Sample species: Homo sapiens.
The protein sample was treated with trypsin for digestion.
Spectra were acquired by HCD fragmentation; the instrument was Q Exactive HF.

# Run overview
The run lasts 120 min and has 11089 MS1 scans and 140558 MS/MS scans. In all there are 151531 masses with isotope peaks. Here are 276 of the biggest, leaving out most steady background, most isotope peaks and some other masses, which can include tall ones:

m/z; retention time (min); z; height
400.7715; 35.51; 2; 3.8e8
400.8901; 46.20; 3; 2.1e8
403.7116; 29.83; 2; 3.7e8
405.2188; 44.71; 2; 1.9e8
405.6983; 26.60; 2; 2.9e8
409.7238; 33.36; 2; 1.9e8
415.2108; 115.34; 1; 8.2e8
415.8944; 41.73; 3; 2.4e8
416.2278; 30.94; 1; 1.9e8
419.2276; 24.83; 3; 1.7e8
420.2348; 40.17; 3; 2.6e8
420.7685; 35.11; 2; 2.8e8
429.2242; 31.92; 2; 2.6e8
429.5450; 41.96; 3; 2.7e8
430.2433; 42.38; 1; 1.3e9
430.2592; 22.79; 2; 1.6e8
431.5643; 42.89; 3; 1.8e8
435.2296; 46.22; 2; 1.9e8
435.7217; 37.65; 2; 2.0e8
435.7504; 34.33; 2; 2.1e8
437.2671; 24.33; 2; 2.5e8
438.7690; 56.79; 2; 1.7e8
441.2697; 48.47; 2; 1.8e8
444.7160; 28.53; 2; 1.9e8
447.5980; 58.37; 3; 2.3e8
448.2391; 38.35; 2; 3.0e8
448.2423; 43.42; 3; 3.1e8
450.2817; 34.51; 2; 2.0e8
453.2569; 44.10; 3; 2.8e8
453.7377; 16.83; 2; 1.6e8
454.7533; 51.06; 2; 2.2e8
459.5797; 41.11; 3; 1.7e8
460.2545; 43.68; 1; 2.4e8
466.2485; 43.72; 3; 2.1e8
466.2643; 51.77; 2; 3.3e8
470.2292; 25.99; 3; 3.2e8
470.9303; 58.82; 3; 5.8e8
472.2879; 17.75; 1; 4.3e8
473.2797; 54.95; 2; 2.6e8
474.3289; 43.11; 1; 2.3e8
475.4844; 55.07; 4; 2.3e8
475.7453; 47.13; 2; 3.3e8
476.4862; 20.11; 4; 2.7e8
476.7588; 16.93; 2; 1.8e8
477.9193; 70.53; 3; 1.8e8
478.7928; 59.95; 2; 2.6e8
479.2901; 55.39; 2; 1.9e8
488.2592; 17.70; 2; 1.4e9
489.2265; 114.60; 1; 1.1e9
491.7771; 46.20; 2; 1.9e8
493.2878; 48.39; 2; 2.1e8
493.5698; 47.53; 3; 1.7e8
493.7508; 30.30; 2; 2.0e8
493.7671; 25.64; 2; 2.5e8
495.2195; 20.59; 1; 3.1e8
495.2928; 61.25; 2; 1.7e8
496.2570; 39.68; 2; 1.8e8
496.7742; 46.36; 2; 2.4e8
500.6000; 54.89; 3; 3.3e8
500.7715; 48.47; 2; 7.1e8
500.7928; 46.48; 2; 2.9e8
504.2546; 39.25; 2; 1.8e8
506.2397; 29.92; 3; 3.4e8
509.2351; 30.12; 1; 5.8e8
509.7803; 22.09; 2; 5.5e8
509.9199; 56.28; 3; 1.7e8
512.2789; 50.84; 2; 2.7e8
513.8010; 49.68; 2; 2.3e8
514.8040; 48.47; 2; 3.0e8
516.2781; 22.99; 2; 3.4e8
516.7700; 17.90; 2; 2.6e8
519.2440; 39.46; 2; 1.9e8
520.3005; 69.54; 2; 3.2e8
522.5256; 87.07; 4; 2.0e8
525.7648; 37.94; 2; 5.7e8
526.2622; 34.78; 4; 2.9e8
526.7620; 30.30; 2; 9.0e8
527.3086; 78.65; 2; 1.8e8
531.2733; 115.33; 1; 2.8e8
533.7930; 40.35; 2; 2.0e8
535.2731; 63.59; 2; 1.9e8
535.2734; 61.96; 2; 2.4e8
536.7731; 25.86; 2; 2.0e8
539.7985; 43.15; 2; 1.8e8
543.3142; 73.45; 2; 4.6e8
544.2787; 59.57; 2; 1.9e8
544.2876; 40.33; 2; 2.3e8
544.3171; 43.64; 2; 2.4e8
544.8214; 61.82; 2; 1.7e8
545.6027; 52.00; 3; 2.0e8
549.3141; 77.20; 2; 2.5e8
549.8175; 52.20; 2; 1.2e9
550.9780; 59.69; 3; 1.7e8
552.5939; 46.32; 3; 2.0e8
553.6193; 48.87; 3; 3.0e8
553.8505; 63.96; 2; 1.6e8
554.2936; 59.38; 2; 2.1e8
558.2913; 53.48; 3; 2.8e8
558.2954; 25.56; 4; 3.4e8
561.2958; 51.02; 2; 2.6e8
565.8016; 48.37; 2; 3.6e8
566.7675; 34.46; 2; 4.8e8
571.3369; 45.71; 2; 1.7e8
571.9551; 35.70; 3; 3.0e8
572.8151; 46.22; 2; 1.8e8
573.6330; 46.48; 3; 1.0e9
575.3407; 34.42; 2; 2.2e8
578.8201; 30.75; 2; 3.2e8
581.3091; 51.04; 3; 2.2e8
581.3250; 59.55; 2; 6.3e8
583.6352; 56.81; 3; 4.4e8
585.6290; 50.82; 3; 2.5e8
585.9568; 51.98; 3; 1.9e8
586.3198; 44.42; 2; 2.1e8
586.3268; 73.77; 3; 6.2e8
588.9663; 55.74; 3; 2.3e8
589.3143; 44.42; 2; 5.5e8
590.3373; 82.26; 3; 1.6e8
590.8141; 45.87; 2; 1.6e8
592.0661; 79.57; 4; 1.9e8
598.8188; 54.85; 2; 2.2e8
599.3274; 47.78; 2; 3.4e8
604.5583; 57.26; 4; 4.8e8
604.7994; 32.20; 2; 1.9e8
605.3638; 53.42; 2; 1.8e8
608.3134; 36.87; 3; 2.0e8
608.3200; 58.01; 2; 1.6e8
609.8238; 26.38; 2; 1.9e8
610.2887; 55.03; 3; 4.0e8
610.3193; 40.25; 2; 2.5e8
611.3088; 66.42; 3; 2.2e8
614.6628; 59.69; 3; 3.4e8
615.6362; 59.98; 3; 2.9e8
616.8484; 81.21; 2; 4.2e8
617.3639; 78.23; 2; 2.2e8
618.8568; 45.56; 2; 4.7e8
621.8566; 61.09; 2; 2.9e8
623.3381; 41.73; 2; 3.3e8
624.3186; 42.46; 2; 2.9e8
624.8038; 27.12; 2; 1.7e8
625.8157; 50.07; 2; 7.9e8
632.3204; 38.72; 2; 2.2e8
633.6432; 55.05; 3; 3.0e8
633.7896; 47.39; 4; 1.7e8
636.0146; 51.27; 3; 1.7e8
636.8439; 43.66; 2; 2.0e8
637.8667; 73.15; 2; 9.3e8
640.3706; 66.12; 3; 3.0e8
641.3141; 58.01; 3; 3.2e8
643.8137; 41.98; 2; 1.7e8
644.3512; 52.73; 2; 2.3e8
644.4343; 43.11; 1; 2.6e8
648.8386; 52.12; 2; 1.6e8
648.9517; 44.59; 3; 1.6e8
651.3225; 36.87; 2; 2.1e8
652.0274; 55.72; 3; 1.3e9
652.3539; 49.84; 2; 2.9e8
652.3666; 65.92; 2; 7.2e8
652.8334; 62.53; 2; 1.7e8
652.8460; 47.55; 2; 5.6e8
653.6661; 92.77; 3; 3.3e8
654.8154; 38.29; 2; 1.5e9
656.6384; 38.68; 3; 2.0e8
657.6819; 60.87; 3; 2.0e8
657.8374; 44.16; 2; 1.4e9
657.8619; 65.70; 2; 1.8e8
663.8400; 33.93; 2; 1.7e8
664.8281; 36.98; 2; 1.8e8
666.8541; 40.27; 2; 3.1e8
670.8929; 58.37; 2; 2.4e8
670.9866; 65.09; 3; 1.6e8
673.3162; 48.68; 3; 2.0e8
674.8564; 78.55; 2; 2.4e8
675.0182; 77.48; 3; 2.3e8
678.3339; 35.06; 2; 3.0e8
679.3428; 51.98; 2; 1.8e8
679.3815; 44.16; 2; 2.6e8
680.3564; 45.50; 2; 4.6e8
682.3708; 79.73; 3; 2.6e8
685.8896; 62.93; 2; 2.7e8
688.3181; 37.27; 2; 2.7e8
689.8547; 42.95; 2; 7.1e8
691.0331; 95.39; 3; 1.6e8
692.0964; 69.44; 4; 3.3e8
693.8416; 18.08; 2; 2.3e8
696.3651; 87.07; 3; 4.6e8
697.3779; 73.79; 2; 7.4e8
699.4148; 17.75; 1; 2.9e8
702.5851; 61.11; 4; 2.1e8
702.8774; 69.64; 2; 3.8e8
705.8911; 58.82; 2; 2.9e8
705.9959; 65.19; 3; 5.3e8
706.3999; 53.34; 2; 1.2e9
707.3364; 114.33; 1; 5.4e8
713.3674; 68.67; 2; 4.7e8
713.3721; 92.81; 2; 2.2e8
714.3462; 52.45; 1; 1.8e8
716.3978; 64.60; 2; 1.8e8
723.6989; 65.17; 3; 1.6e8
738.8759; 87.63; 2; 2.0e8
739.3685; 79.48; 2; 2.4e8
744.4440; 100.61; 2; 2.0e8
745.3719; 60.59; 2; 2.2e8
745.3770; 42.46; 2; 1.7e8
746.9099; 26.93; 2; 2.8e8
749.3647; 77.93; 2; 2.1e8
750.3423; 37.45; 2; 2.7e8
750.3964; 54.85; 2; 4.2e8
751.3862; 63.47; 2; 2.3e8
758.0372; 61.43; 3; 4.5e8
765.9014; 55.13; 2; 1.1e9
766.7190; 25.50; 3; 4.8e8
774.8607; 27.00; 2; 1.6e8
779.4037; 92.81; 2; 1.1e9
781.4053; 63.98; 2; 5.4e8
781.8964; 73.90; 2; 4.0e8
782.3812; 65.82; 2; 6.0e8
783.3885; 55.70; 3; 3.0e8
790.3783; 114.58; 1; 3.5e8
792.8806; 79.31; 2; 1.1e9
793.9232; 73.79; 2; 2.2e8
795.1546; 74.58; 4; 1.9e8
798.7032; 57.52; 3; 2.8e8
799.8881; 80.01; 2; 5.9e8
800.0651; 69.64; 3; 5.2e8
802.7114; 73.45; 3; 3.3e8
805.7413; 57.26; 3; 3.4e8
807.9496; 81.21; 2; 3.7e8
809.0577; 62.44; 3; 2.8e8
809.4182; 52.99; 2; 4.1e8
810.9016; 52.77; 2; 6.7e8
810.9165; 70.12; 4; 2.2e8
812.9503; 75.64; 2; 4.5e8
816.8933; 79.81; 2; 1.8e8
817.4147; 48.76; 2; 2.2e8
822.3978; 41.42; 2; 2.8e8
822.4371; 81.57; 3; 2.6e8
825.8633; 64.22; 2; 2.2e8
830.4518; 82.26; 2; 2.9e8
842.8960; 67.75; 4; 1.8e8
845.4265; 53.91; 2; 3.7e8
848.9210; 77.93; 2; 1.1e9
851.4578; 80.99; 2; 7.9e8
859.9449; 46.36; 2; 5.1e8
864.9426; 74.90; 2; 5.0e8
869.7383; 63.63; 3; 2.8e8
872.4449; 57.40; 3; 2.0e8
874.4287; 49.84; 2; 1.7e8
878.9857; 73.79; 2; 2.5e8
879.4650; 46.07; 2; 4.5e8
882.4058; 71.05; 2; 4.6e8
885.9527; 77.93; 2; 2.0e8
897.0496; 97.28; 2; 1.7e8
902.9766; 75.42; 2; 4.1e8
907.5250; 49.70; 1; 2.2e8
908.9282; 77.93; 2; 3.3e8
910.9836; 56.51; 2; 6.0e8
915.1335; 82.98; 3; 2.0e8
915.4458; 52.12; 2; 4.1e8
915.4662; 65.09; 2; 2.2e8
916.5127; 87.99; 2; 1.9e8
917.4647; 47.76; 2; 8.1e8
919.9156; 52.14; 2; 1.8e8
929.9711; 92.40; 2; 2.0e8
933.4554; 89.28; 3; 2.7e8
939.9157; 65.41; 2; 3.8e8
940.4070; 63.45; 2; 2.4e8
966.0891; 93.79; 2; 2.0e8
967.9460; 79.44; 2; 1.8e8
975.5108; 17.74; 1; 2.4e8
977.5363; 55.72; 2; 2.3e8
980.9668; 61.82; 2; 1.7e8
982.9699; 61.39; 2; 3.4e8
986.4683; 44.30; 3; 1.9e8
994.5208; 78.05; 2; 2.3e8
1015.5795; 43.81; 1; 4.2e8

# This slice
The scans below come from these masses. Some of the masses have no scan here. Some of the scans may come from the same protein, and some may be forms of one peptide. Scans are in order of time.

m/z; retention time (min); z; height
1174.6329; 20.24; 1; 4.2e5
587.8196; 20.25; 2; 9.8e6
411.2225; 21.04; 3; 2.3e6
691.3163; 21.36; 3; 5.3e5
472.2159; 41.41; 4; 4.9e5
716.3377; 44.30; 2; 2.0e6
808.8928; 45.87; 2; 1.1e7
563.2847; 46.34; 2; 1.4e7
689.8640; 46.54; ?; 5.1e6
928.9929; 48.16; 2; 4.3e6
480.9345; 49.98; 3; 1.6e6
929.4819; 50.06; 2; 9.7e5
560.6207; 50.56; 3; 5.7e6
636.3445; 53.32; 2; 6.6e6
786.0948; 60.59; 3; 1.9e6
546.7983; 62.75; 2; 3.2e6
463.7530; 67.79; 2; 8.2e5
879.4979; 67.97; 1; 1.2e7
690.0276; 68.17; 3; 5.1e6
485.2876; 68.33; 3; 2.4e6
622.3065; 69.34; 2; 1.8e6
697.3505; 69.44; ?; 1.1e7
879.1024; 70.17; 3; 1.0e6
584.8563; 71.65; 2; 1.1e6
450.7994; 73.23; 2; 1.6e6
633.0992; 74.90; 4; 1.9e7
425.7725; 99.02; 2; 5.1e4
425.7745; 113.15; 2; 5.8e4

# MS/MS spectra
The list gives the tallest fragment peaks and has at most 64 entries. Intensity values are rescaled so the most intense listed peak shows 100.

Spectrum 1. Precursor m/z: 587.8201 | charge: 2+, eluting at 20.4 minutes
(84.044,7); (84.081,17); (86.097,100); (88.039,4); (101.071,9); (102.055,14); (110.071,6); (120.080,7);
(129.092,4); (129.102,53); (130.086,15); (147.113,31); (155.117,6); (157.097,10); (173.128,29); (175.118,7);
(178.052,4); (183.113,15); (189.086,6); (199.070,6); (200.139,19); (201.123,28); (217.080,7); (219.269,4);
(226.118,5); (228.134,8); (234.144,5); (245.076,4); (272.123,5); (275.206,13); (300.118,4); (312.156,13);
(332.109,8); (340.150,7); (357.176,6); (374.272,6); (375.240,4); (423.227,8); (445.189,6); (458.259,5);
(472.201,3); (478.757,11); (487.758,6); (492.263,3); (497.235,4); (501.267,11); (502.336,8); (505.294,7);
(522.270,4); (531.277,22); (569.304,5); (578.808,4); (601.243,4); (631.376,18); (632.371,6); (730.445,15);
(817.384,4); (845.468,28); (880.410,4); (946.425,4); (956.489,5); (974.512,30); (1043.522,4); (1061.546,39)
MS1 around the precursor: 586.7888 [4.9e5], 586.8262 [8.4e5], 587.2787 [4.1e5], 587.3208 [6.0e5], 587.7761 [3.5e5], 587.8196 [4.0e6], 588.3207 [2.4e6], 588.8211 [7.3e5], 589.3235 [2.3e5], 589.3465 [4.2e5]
Proposed peptide: LSEDVEQVKK
Match probability: 0.99
Peak identities: 84.04 imm(E-H2O) | 84.08 imm(K-NH3) | 86.10 imm(L/I) | 88.04 imm(D) | 101.07 imm(Q) | 102.06 imm(E) | 129.10 y(1)-H2O | 130.09 y(1)-NH3 | 147.11 y(1) | 173.13 a(2) | 183.11 b(2)-H2O | 189.09 int(SE-CO) | 199.07 int(SE-H2O) | 200.14 int(QV-CO) | 201.12 b(2) | 217.08 int(SE) | 228.13 int(QV) | 245.08 int(ED) | 275.21 y(2) | 312.16 b(3)-H2O | 332.11 int(SED) | 357.18 int(VEQ) | 374.27 y(3) | 445.19 b(4) | 472.20 int(DVEQ) | 478.76 y(8)-H2O²⁺ | 487.76 y(8)²⁺ | 502.34 y(4) | 522.27 y(9)-H2O²⁺ | 531.28 y(9)²⁺ | 578.81 precursor-H2O²⁺ | 631.38 y(5) | 730.45 y(6) | 845.47 y(7) | 956.49 y(8)-H2O | 974.51 y(8) | 1043.52 y(9)-H2O | 1061.55 y(9)

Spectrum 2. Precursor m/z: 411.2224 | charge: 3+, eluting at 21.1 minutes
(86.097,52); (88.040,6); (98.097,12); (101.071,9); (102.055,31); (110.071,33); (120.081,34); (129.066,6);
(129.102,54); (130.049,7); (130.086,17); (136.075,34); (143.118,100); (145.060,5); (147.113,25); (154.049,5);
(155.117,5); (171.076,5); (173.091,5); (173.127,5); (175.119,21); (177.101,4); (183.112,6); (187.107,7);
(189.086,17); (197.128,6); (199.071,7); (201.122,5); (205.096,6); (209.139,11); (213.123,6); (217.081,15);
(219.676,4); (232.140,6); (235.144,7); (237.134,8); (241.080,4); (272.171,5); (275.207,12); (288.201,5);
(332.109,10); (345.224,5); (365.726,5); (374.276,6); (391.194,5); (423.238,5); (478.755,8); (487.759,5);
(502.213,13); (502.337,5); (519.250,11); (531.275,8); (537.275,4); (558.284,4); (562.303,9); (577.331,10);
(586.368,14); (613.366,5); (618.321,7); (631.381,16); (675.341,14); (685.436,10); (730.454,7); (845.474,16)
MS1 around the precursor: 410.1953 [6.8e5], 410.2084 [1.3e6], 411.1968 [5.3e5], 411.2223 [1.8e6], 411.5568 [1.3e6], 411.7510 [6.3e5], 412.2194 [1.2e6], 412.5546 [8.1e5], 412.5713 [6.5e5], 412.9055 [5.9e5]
Compared with scan 1, the neutral mass is about 57.02 Da heavier. Recurring here: that scan's y(2), y(3), y(4), y(5), y(6), y(7), y(8)²⁺ and y(9)²⁺. Shifted by that mass: that scan's b(4) to 502.21.
Proposed peptide: (+57.02)-LSEDVEQVKK
Match probability: 0.90
Peak identities: 86.10 imm(L/I) | 88.04 imm(D) | 101.07 imm(Q) | 102.06 imm(E) | 129.10 y(1)-H2O | 130.09 y(1)-NH3 | 143.12 a(1) | 147.11 y(1) | 275.21 y(2) | 332.11 int(SED) | 365.73 y(6)²⁺ | 374.28 y(3) | 423.24 y(7)²⁺ | 478.76 y(8)-H2O²⁺ | 487.76 y(8)²⁺ | 502.21 b(4) | 502.34 y(4) | 531.28 y(9)²⁺ | 613.37 y(5)-H2O | 631.38 y(5) | 730.45 y(6) | 845.47 y(7)

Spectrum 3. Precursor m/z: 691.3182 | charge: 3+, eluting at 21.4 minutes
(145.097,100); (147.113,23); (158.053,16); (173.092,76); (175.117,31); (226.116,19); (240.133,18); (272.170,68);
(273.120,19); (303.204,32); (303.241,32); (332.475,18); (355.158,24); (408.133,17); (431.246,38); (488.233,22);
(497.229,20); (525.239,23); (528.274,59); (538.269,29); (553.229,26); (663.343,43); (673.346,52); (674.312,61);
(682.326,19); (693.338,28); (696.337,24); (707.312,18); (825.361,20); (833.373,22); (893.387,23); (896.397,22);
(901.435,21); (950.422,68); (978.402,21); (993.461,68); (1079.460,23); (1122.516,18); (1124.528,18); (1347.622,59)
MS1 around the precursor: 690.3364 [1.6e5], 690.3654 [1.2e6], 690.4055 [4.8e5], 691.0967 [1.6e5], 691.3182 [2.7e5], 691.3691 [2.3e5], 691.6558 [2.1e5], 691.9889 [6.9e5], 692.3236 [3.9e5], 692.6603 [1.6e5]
Proposed peptide: TASEQAHPQEPAESAHEPR
Match probability: 0.90
Peak identities: 145.10 a(2) | 173.09 b(2) | 175.12 y(1) | 226.12 int(PQ) | 272.17 y(2) | 355.16 int(PQE) | 488.23 y(9)-H2O²⁺ | 497.23 y(9)²⁺ | 538.27 y(4) | 674.31 y(12)²⁺ | 696.34 y(6) | 707.31 b(7)-H2O | 833.37 y(15)-H2O²⁺ | 950.42 b(9) | 993.46 y(9) | 1079.46 b(10) | 1122.52 y(10) | 1347.62 y(12)

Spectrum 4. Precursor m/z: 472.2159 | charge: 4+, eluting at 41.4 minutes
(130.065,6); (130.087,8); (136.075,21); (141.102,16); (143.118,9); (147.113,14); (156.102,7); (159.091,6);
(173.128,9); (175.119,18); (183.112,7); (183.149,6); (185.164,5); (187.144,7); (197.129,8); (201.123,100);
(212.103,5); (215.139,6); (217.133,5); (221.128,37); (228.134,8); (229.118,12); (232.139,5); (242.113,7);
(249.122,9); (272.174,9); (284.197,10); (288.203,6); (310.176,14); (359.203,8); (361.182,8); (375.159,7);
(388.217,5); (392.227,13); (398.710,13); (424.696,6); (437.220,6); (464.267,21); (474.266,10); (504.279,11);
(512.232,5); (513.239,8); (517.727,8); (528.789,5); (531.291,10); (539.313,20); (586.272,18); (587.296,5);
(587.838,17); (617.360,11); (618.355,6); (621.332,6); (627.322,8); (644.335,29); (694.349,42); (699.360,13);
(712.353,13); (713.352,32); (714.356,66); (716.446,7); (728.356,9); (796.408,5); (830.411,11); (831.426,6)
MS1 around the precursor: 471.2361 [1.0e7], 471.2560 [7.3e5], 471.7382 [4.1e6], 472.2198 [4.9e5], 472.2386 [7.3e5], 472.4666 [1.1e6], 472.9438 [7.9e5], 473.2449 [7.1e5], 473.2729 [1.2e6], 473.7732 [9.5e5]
Proposed peptide: HVC(+57.02)THNVADC(+57.02)AFLEGR
Match probability: 0.90
Peak identities: 175.12 y(1) | 232.14 y(2) | 361.18 y(3) | 375.16 b(6)²⁺ | 424.70 b(7)²⁺ | 474.27 y(4) | 517.73 b(9)²⁺ | 621.33 y(5)

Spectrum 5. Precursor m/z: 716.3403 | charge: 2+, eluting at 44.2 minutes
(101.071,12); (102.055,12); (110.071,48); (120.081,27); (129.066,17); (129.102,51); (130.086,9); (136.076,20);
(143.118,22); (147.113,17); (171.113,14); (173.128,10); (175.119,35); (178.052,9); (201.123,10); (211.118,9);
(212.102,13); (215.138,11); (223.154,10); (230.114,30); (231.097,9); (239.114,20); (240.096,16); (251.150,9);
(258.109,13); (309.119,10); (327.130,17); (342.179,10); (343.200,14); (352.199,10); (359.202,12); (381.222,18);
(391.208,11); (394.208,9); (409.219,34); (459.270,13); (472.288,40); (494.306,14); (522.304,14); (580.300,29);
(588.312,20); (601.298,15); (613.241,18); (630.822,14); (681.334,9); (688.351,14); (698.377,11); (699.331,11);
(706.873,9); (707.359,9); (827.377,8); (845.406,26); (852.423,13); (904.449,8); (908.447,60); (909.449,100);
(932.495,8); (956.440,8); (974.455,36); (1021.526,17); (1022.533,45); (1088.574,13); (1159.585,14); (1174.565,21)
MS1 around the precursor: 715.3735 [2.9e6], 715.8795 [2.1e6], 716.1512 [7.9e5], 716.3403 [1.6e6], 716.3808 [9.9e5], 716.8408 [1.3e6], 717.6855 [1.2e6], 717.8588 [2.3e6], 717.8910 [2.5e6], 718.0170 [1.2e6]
Proposed peptide: EQSIEQEEGLNR
Match probability: 0.99
Peak identities: 101.07 imm(Q) | 102.06 a(1) | 175.12 y(1) | 230.11 a(2) | 240.10 b(2)-H2O | 258.11 b(2) | 327.13 b(3)-H2O | 459.27 y(4) | 588.31 y(5) | 699.33 y(6)-H2O | 845.41 y(7) | 956.44 y(8)-H2O | 974.46 y(8) | 1174.57 y(10)

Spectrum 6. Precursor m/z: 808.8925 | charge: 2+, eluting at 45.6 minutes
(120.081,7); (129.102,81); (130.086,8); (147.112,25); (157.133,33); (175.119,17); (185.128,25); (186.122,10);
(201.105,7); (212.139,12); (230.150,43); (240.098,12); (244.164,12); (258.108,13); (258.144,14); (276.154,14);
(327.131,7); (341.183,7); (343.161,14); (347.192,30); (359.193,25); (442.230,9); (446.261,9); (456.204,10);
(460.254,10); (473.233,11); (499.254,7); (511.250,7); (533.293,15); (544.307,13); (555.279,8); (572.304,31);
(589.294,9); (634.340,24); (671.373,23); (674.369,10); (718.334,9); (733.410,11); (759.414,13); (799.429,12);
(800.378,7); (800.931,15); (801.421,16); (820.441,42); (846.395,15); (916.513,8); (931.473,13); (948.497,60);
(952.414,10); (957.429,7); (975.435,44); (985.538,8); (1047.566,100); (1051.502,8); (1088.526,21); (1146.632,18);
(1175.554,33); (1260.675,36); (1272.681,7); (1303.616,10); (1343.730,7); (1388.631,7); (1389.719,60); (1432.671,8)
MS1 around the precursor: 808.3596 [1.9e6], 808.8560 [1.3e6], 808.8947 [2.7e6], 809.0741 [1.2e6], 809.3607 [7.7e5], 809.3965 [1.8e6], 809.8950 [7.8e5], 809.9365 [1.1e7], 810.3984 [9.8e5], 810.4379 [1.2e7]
Proposed peptide: AIEQSIEQEEGLN(+0.98)R
Match probability: 0.98
Peak identities: 157.13 a(2) | 175.12 y(1) | 185.13 b(2) | 442.23 b(4) | 460.25 y(4) | 511.25 b(5)-H2O | 589.29 y(5) | 718.33 y(6) | 800.38 precursor-NH3²⁺ | 846.40 y(7) | 957.43 y(8)-H2O | 975.44 y(8) | 1088.53 y(9) | 1175.55 y(10) | 1303.62 y(11) | 1432.67 y(12)

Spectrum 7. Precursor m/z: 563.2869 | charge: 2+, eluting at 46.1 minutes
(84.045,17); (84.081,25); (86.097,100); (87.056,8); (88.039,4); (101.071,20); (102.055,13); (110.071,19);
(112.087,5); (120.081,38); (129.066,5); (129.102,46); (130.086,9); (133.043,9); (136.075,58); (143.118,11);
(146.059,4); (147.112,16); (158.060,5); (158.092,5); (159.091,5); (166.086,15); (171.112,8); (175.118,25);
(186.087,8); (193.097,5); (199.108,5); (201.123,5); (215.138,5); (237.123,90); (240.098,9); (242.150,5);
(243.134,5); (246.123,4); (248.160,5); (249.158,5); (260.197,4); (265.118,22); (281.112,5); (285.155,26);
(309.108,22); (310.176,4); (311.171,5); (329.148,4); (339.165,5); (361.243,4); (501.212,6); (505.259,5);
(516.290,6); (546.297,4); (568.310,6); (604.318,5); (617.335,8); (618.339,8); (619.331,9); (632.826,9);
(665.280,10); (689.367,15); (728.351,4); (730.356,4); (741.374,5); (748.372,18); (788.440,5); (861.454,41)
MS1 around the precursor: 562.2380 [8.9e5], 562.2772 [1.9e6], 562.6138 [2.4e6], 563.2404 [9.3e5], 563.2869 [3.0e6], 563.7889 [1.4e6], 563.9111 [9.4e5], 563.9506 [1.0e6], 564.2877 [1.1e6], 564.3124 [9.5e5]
Proposed peptide: TYLEEELTK
Match probability: 0.99
Peak identities: 84.05 imm(E-H2O) | 84.08 imm(K-NH3) | 86.10 imm(L/I) | 102.06 imm(E) | 129.10 y(1)-H2O | 130.09 y(1)-NH3 | 136.08 imm(Y) | 147.11 y(1) | 215.14 int(LT) | 237.12 a(2) | 243.13 int(LE) | 248.16 y(2) | 265.12 b(2) | 361.24 y(3) | 619.33 y(5) | 730.36 y(6)-H2O | 748.37 y(6) | 861.45 y(7)

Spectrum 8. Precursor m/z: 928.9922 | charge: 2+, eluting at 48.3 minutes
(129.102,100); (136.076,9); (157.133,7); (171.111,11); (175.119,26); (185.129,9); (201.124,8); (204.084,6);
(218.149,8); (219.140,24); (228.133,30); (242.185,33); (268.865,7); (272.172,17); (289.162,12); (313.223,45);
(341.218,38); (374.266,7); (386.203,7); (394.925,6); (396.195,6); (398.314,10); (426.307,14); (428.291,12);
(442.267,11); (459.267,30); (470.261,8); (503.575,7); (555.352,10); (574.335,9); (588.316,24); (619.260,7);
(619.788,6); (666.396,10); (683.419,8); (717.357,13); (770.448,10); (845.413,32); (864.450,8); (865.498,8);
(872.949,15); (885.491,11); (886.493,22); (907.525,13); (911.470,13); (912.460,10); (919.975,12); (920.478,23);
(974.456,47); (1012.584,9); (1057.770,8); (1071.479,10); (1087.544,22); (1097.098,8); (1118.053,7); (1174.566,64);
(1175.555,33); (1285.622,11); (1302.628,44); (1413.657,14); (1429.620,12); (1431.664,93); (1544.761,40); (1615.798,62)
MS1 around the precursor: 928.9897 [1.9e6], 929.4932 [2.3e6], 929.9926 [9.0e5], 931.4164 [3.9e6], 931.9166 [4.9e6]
Relative to scan 5, this peptide measures about 425.30 Da heavier. Recurring here: scan 5's y(1), y(4), y(5), y(7), y(8) and y(10). Shifted by that mass: scan 5's b(2) to 683.42 (b(6) here).
Proposed peptide: LKAIEQSIEQEEGLNR
Match probability: 0.99
Peak identities: 157.13 int(AI-CO) | 171.11 int(GL) | 175.12 y(1) | 185.13 int(AI) | 201.12 int(SI) | 228.13 int(LN) | 242.19 b(2) | 289.16 y(2) | 313.22 b(3) | 398.31 a(4) | 426.31 b(4) | 442.27 b(8)²⁺ | 459.27 y(4) | 555.35 b(5) | 588.32 y(5) | 683.42 b(6) | 717.36 y(6) | 770.45 b(7) | 845.41 y(7) | 919.98 precursor-H2O²⁺ | 920.48 precursor-NH3²⁺ | 974.46 y(8) | 1012.58 b(9) | 1087.54 y(9) | 1174.57 y(10) | 1285.62 y(11)-NH3 | 1302.63 y(11) | 1413.66 y(12)-H2O | 1431.66 y(12) | 1544.76 y(13) | 1615.80 y(14)

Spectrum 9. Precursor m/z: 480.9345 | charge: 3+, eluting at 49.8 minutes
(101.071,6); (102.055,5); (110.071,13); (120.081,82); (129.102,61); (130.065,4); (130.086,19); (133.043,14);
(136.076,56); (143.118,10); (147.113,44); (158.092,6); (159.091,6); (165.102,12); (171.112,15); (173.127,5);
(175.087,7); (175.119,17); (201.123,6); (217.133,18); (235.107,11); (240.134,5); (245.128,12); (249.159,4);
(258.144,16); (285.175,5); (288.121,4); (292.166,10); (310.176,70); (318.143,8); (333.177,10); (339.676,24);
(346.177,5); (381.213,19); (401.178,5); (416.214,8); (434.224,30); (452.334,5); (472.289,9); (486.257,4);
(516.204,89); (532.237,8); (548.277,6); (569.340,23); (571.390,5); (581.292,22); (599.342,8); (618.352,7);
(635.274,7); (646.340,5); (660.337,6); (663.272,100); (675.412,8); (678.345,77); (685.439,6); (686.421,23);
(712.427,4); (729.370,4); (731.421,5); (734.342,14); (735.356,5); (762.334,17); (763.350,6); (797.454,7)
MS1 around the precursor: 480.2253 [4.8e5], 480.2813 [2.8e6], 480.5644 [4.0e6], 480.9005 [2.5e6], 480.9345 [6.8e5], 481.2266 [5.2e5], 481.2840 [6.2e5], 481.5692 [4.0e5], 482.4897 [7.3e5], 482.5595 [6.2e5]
Proposed peptide: DKELLIC(+57.02)PPVTR
Match probability: 0.90
Peak identities: 102.06 imm(E) | 133.04 imm(C(cam)) | 158.09 y(1)-NH3 | 175.12 y(1) | 285.18 y(5)²⁺ | 472.29 y(4) | 486.26 b(4) | 569.34 y(5) | 599.34 b(5) | 712.43 b(6) | 729.37 y(6)
Further peaks fit a co-eluting peptide: DREDFVPFTGEK, 3+, precursor 480.56. Ions: 147.11 y(1) | 333.18 y(3) | 401.18 b(3) | 434.22 y(4) | 516.20 b(4) | 581.29 y(5) | 663.27 b(5) | 678.35 y(6)

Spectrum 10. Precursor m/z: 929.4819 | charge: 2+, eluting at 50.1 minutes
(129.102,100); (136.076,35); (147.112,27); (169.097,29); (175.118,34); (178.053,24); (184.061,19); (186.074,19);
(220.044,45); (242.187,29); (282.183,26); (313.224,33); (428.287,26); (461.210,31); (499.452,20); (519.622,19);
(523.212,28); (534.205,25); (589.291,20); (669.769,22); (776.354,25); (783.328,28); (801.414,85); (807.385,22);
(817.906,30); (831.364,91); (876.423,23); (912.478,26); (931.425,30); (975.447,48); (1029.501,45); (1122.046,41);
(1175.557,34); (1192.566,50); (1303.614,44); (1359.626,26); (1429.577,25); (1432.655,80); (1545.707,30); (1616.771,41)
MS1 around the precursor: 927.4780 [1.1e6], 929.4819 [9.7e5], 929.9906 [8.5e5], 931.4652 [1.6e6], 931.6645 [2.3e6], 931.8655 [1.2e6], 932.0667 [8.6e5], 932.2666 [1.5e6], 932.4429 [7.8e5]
Relative to scan 8, this peptide measures about 0.98 Da heavier. The peaks in common include scan 8's b(2), b(3) and y(1). Moved by the same mass: scan 8's y(5) to 589.29, y(8) to 975.45, y(10) to 1175.56, y(11) to 1303.61, y(12) to 1432.66.
Proposed peptide: LKAIEQSIEQEEGLN(+0.98)R
Match probability: 0.85
Peak identities: 175.12 y(1) | 242.19 b(2) | 313.22 b(3) | 589.29 y(5) | 975.45 y(8) | 1175.56 y(10) | 1303.61 y(11) | 1432.66 y(12) | 1616.77 y(14)

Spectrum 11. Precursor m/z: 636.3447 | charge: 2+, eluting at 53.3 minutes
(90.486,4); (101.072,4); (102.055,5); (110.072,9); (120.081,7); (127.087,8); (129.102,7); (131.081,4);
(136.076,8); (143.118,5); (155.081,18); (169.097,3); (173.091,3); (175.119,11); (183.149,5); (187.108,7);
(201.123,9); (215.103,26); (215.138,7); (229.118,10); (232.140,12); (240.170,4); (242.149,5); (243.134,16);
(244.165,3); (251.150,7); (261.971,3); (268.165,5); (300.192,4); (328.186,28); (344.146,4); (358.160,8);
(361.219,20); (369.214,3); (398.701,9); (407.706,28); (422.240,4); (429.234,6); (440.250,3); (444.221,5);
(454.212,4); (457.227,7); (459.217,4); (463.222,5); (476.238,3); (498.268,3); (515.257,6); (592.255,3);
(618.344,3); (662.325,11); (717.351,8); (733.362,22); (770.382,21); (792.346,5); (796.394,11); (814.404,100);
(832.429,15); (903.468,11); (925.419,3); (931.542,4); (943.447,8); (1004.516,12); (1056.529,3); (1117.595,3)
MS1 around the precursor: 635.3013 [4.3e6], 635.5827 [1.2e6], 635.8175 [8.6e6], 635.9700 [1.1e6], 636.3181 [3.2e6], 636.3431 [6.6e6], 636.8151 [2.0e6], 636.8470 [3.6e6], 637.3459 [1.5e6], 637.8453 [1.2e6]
Proposed peptide: GPITAVAFAPDGR
Match probability: 0.90
Peak identities: 120.08 imm(F) | 127.09 a(2) | 155.08 b(2) | 175.12 y(1) | 232.14 y(2) | 240.17 a(3) | 242.15 int(AVA) | 268.17 b(3) | 369.21 b(4) | 422.24 b(5)-H2O | 440.25 b(5) | 444.22 y(4) | 515.26 y(5) | 662.33 y(6) | 733.36 y(7) | 832.43 y(8) | 903.47 y(9) | 1004.52 y(10) | 1117.60 y(11)

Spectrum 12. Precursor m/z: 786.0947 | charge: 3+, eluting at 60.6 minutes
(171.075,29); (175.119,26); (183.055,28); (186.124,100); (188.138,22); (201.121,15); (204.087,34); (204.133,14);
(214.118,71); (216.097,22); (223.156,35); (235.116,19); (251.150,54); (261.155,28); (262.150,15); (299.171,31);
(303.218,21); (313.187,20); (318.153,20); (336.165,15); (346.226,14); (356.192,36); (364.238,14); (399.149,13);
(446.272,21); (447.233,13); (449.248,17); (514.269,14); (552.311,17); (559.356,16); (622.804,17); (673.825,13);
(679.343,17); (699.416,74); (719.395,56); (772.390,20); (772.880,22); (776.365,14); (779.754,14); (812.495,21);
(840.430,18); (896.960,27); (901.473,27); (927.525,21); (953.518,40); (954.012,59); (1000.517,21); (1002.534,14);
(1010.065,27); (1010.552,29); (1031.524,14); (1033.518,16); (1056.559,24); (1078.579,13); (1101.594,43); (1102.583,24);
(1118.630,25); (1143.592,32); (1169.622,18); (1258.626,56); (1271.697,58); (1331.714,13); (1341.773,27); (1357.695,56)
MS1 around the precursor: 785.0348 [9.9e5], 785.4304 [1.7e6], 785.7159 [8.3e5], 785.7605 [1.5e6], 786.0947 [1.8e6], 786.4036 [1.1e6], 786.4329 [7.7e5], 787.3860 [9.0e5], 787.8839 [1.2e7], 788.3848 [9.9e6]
Proposed peptide: TPHLILSSSSQRPVIYQWNK selected as M+2
Match probability: 0.90
Peak identities: 261.16 y(2) | 318.15 b(3)-H2O | 336.17 b(3) | 447.23 y(3) | 449.25 b(4) | 779.75 precursor-NH3³⁺ | 840.43 y(14)²⁺ | 896.96 y(15)²⁺ | 953.52 y(16)²⁺ | 954.01 y(16)²⁺ 13C | 1078.58 y(18)²⁺ | 1331.71 y(10)

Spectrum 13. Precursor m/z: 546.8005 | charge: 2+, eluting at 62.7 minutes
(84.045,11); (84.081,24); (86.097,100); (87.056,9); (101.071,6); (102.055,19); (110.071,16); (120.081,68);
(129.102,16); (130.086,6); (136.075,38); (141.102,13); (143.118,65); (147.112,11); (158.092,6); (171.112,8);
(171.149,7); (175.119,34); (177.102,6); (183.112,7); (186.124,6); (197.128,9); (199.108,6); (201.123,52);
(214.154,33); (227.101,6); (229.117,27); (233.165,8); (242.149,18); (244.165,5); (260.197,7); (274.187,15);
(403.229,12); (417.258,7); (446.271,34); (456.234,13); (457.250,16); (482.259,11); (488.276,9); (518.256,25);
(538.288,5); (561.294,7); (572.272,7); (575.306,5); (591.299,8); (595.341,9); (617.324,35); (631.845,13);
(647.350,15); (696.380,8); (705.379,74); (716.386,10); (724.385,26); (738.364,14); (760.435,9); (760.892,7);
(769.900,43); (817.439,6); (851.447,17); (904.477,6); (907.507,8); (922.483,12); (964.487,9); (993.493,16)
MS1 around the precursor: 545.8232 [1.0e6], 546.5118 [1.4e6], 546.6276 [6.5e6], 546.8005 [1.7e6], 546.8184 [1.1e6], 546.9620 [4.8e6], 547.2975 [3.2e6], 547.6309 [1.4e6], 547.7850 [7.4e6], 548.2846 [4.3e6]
Proposed peptide: (+57.02)-LAIFTDDIK
Match probability: 0.70
Peak identities: 84.08 imm(K-NH3) | 86.10 imm(L/I) | 120.08 imm(F) | 129.10 y(1)-H2O | 130.09 y(1)-NH3 | 143.12 a(1) | 147.11 y(1) | 171.11 b(1) | 214.15 a(2) | 242.15 b(2) | 260.20 y(2) | 538.29 precursor-NH3²⁺ | 591.30 y(5) | 738.36 y(6) | 851.45 y(7) | 904.48 y(8)-H2O | 922.48 y(8)

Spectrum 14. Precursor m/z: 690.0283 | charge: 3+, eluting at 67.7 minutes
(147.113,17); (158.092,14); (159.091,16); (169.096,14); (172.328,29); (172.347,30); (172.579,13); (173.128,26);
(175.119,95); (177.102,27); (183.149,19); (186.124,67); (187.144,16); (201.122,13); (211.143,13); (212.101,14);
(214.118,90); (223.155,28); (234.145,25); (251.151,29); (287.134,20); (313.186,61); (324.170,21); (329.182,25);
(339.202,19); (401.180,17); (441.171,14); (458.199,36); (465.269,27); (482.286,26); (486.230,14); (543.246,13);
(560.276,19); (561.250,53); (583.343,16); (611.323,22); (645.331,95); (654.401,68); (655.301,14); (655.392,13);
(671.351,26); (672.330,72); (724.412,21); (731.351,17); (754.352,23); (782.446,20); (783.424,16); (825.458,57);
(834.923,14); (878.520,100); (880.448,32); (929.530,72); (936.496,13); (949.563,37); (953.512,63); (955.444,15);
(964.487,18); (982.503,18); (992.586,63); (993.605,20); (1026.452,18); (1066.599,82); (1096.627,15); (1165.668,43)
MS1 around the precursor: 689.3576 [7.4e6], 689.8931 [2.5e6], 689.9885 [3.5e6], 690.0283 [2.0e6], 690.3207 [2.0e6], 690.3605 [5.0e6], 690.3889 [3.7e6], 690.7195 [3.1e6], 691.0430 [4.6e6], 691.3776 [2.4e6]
Proposed peptide: APGDQAWTQALPSVIKEEK
Match probability: 0.90
Peak identities: 147.11 y(1) | 159.09 imm(W) | 169.10 b(2) | 465.27 y(8)²⁺ | 929.53 y(8) | 955.44 b(9) | 1026.45 b(10) | 1096.63 y(10)-NH3
Further peaks fit a co-eluting peptide: NVVLQTLEGHLR, 2+, precursor 689.89. Ions: 175.12 y(1) | 214.12 b(2) | 313.19 b(3) | 482.29 y(4) | 611.32 y(5) | 724.41 y(6) | 825.46 y(7) | 953.51 y(8) | 1066.60 y(9) | 1165.67 y(10)

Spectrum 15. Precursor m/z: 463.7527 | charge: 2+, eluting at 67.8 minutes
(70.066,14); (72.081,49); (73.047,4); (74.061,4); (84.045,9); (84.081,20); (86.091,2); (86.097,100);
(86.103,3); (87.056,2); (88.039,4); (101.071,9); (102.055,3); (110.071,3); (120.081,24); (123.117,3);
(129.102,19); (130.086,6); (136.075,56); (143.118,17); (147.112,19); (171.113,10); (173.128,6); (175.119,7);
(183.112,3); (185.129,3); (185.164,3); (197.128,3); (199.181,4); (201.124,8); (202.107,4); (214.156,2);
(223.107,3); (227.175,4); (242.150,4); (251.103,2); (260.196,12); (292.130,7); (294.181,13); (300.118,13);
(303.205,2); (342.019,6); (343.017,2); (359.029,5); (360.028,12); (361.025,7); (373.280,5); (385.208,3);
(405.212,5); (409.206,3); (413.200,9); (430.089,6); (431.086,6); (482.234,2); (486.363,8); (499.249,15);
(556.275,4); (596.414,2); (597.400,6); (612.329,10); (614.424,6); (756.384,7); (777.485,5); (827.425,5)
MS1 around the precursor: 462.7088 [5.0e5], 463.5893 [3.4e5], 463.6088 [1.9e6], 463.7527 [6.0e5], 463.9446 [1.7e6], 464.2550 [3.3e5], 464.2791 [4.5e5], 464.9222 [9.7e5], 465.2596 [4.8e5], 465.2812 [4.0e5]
Proposed peptide: VASIFDFK
Match probability: 0.99
Peak identities: 72.08 imm(V) | 84.08 imm(K-NH3) | 86.10 imm(L/I) | 88.04 imm(D) | 120.08 imm(F) | 129.10 y(1)-H2O | 130.09 y(1)-NH3 | 143.12 a(2) | 147.11 y(1) | 171.11 b(2) | 173.13 int(SI-CO) | 183.11 int(SI-H2O) | 201.12 int(SI) | 294.18 y(2) | 405.21 y(7)-H2O²⁺ | 409.21 y(3) | 556.28 y(4) | 756.38 y(6) | 827.43 y(7)

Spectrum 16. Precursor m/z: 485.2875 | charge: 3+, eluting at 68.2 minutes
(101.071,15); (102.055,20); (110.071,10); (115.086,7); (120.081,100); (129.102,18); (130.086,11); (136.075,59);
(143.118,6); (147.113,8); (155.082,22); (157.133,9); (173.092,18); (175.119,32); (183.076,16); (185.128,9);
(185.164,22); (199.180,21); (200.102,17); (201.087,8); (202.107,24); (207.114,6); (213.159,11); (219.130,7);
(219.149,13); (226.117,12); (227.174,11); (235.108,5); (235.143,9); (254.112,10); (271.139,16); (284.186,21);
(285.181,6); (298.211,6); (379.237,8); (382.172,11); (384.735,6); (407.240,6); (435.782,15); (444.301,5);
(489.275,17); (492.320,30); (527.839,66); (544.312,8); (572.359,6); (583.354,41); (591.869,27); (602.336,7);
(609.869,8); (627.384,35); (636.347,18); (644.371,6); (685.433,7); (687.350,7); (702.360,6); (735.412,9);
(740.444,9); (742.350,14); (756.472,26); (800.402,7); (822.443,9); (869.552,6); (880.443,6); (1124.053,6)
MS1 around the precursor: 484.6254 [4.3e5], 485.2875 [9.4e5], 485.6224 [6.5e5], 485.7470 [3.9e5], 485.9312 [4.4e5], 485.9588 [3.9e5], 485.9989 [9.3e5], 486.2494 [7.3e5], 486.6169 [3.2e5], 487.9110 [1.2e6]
Proposed peptide: EAAQALLLAELRR
Match probability: 0.99
Peak identities: 101.07 imm(Q) | 102.06 a(1) | 173.09 a(2) | 175.12 y(1) | 183.08 b(2)-H2O | 201.09 b(2) | 254.11 b(3)-H2O | 271.14 int(AAQ) | 298.21 int(ALL) | 379.24 y(6)²⁺ | 382.17 b(4)-H2O | 435.78 y(7)²⁺ | 444.30 y(3) | 492.32 y(8)²⁺ | 527.84 y(9)²⁺ | 583.35 y(10)-NH3²⁺ | 591.87 y(10)²⁺ | 627.38 y(11)²⁺ | 740.44 y(6)-NH3

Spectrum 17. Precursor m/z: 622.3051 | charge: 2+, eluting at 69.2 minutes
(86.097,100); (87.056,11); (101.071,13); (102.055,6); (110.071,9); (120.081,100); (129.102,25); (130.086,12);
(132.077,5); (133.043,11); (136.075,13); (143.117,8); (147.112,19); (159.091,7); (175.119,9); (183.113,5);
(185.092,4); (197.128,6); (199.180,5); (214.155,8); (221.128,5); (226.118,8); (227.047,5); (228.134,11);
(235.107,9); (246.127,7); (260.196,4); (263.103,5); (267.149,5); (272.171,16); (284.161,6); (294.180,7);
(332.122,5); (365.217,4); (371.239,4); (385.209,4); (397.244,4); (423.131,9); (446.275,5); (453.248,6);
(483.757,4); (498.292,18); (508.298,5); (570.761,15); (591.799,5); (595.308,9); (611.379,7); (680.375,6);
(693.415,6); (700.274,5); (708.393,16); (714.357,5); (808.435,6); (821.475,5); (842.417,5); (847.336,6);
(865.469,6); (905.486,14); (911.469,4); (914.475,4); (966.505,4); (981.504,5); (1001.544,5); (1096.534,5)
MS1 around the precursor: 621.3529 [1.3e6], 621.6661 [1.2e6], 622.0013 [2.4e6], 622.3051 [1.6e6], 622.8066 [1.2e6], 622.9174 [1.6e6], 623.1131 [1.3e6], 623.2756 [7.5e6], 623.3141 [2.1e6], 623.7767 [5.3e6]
Proposed peptide: FDC(+57.02)IITEFAK
Match probability: 0.99
Peak identities: 86.10 imm(L/I) | 102.06 imm(E) | 120.08 imm(F) | 129.10 y(1)-H2O | 130.09 y(1)-NH3 | 133.04 imm(C(cam)) | 147.11 y(1) | 235.11 a(2) | 263.10 b(2) | 365.22 y(3) | 423.13 b(3) | 595.31 y(5) | 708.39 y(6) | 821.48 y(7) | 981.50 y(8) | 1096.53 y(9)

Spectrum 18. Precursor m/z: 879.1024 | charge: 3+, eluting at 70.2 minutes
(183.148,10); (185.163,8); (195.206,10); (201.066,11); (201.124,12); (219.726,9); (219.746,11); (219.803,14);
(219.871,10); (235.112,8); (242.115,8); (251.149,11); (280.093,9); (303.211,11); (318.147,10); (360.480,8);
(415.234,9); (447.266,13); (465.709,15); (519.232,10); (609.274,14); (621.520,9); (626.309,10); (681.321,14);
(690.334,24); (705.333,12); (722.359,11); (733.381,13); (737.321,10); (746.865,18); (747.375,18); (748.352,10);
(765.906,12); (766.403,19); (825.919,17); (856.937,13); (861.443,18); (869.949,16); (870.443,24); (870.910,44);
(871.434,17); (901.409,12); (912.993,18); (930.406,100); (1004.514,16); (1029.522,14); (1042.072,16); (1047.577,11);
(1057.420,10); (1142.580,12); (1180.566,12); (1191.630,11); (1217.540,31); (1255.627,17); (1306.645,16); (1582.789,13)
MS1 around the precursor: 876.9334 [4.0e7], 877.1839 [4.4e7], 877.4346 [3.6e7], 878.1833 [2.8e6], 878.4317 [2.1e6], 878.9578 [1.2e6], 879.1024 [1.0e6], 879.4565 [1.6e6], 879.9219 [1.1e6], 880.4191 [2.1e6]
Proposed peptide: HIFC(+57.02)VHGGEITQLLVPPENC(+57.02)SAR selected as M+1
Match probability: 0.85
Peak identities: 251.15 b(2) | 465.71 y(8)²⁺ | 519.23 b(9)²⁺ | 626.31 b(11)²⁺ | 681.32 b(12)-H2O²⁺ | 690.33 b(12)²⁺ | 746.87 b(13)²⁺ | 930.41 y(8) | 1142.58 y(10) | 1255.63 y(11)

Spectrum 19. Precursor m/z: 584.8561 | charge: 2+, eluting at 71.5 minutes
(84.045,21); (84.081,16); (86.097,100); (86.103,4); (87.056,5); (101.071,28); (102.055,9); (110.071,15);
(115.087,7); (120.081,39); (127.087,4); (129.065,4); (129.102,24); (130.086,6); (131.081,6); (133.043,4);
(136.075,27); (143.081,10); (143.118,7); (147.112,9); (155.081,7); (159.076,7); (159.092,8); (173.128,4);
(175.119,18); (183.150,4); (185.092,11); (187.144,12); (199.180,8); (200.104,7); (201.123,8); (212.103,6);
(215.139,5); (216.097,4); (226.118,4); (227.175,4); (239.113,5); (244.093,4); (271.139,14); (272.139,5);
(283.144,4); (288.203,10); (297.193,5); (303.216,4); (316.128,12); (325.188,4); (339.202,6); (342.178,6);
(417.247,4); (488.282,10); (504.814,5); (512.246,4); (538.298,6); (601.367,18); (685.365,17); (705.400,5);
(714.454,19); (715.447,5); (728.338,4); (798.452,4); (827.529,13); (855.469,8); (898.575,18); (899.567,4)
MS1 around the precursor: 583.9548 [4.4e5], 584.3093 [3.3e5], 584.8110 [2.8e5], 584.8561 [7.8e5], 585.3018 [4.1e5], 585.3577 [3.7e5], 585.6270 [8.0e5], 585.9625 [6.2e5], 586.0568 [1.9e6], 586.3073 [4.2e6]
Proposed peptide: AAQALLLAELR
Match probability: 0.99
Peak identities: 84.05 imm(E-H2O) | 86.10 imm(L/I) | 101.07 imm(Q) | 102.06 imm(E) | 115.09 a(2) | 143.08 b(2) | 175.12 y(1) | 271.14 b(3) | 288.20 y(2) | 342.18 b(4) | 417.25 y(3) | 488.28 y(4) | 504.81 y(9)-H2O²⁺ | 601.37 y(5) | 714.45 y(6) | 827.53 y(7) | 898.58 y(8)

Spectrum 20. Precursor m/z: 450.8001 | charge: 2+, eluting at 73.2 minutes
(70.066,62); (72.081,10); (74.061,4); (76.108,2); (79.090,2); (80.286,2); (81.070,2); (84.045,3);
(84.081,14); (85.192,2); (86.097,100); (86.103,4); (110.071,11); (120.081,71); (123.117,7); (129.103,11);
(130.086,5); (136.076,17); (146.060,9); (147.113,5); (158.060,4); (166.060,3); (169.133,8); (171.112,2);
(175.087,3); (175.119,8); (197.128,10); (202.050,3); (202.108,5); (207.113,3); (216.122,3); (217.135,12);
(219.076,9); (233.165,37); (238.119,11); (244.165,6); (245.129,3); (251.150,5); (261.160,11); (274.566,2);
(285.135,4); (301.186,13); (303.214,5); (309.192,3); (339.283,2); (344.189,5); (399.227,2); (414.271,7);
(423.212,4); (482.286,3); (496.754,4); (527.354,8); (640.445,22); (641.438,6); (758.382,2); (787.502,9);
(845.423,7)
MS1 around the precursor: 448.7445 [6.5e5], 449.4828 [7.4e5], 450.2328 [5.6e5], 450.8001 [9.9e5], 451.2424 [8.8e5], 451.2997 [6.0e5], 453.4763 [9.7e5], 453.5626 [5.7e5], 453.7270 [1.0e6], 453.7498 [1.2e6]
Proposed peptide: LFILLGPK
Match probability: 0.98
Peak identities: 70.07 imm(P) | 84.08 imm(K-NH3) | 86.10 imm(L/I) | 120.08 imm(F) | 129.10 y(1)-H2O | 130.09 y(1)-NH3 | 147.11 y(1) | 171.11 int(LG) | 233.17 a(2) | 244.17 y(2) | 261.16 b(2) | 301.19 y(3) | 414.27 y(4) | 527.35 y(5) | 787.50 y(7)

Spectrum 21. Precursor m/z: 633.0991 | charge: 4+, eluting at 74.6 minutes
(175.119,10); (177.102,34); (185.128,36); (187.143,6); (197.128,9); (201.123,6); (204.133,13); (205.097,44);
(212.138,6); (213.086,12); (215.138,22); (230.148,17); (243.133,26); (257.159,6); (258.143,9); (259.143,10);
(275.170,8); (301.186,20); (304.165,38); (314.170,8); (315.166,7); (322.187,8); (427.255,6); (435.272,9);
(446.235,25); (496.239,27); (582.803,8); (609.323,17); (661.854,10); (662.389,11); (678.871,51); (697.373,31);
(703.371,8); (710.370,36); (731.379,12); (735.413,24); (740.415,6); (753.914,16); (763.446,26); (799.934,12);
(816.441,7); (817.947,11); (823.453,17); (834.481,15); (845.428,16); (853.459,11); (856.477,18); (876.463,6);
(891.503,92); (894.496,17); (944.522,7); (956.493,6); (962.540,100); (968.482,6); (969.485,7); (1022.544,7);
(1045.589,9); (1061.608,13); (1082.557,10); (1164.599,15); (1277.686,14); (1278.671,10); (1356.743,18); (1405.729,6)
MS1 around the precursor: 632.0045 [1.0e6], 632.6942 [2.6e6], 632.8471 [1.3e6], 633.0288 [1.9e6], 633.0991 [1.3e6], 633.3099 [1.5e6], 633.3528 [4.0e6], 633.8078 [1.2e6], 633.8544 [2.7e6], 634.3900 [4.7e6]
Proposed peptide: WWMKLALELPDVTKEDLAIQK selected as M+2
Match probability: 0.90
Peak identities: 230.15 y(4)²⁺ | 257.16 y(2)-H2O | 258.14 y(2)-NH3 | 275.17 y(2) | 678.87 y(12)²⁺ | 735.41 y(13)²⁺ | 799.93 y(14)²⁺ | 816.44 y(7) | 856.48 b(14)²⁺ | 944.52 y(8) | 969.49 b(16)-H2O²⁺ | 1045.59 y(9) | 1356.74 y(12)
Further peaks fit a co-eluting peptide: TKPVTGNLRPEEALQALTIYEGK, 4+, precursor 632.85. Ions: 204.13 y(2) | 496.24 y(4) | 609.32 y(5) | 710.37 y(6) | 823.45 y(7) | 894.50 y(8) | 1022.54 y(9)

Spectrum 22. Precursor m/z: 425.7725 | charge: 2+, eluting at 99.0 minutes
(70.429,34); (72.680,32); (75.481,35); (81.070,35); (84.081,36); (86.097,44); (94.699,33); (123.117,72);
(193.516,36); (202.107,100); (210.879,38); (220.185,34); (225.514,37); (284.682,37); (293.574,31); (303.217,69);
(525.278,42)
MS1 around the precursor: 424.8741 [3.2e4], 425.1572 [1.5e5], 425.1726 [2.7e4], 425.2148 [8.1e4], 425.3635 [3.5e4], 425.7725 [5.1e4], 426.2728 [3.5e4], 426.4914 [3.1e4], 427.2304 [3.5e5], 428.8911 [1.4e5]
Proposed peptide: GHKKPRK
Match probability: 0.60
Peak identities: 84.08 imm(K-NH3) | 303.22 y(2)

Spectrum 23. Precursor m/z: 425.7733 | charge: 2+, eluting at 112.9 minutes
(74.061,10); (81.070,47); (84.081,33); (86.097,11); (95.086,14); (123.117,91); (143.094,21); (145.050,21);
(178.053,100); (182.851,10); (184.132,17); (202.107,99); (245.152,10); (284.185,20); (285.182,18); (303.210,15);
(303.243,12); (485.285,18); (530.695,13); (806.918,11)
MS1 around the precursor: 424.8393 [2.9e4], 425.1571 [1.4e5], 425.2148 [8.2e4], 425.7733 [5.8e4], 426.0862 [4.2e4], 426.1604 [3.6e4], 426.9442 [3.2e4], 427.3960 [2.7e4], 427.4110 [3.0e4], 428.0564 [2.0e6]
Proposed peptide: GHKKPRK
Match probability: 0.60
Peak identities: 84.08 imm(K-NH3) | 303.21 y(2)

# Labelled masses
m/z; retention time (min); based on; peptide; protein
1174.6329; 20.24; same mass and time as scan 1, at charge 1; LSEDVEQVKK; STX1B
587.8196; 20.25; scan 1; LSEDVEQVKK; STX1B
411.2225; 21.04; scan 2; (+57.02)-LSEDVEQVKK; STX1B
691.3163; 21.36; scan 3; TASEQAHPQEPAESAHEPR; AKAP12
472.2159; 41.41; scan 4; HVC(+57.02)THNVADC(+57.02)AFLEGR; PLXNA1
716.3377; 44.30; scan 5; EQSIEQEEGLNR; STX1B (or a close relative)
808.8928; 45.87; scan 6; AIEQSIEQEEGLN(+0.98)R; STX1B
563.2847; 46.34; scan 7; TYLEEELTK; ITPKA (or a close relative)
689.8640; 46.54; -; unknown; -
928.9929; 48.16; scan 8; LKAIEQSIEQEEGLNR; STX1B
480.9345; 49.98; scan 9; DKELLIC(+57.02)PPVTR; WDR7
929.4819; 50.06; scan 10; LKAIEQSIEQEEGLN(+0.98)R; STX1B
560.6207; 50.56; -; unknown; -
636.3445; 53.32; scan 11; GPITAVAFAPDGR; WDR7
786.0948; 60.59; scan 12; TPHLILSSSSQRPVIYQWNK selected as M+2; LGI1
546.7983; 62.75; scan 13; (+57.02)-LAIFTDDIK (uncertain); STX1B, if the peptide is right
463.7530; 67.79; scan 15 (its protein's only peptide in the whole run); VASIFDFK; ENTPD3 (rests on one peptide)
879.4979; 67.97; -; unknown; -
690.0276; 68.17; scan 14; APGDQAWTQALPSVIKEEK; DGLUCY
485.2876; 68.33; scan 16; EAAQALLLAELRR; WDR7
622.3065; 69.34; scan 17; FDC(+57.02)IITEFAK; LGI1
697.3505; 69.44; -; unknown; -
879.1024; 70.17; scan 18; HIFC(+57.02)VHGGEITQLLVPPENC(+57.02)SAR selected as M+1; WDR7
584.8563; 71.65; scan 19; AAQALLLAELR; WDR7
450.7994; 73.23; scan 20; LFILLGPK; SLC4A4
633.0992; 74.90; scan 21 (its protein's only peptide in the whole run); WWMKLALELPDVTKEDLAIQK selected as M+2; RMDN3 (rests on one peptide)
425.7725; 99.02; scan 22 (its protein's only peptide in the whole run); GHKKPRK (uncertain); GNL3, if the peptide is right (rests on one peptide)
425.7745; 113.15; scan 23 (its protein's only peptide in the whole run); GHKKPRK (uncertain); GNL3, if the peptide is right (rests on one peptide)

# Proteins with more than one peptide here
- Scans 1, 2, 5, 6, 8 and 10: 4 peptides of Syntaxin-1B (STX1B, P61266). These scans cover residues 46-55 and 92-107 of its 288 residues. 1 of the peptides could also come from a close relative. Scan 13 may belong here too.
- Scans 9, 11, 16, 18 and 19: 5 peptides of WD repeat-containing protein 7 (WDR7, Q9Y4E6). These scans cover residues 320-331, 506-528, 1025-1037 and 1395-1407 of its 1490 residues.
- Scans 12 and 17: 2 peptides of Leucine-rich glioma-inactivated protein 1 (LGI1, O95970). These scans cover residues 219-228 and 396-415 of its 557 residues.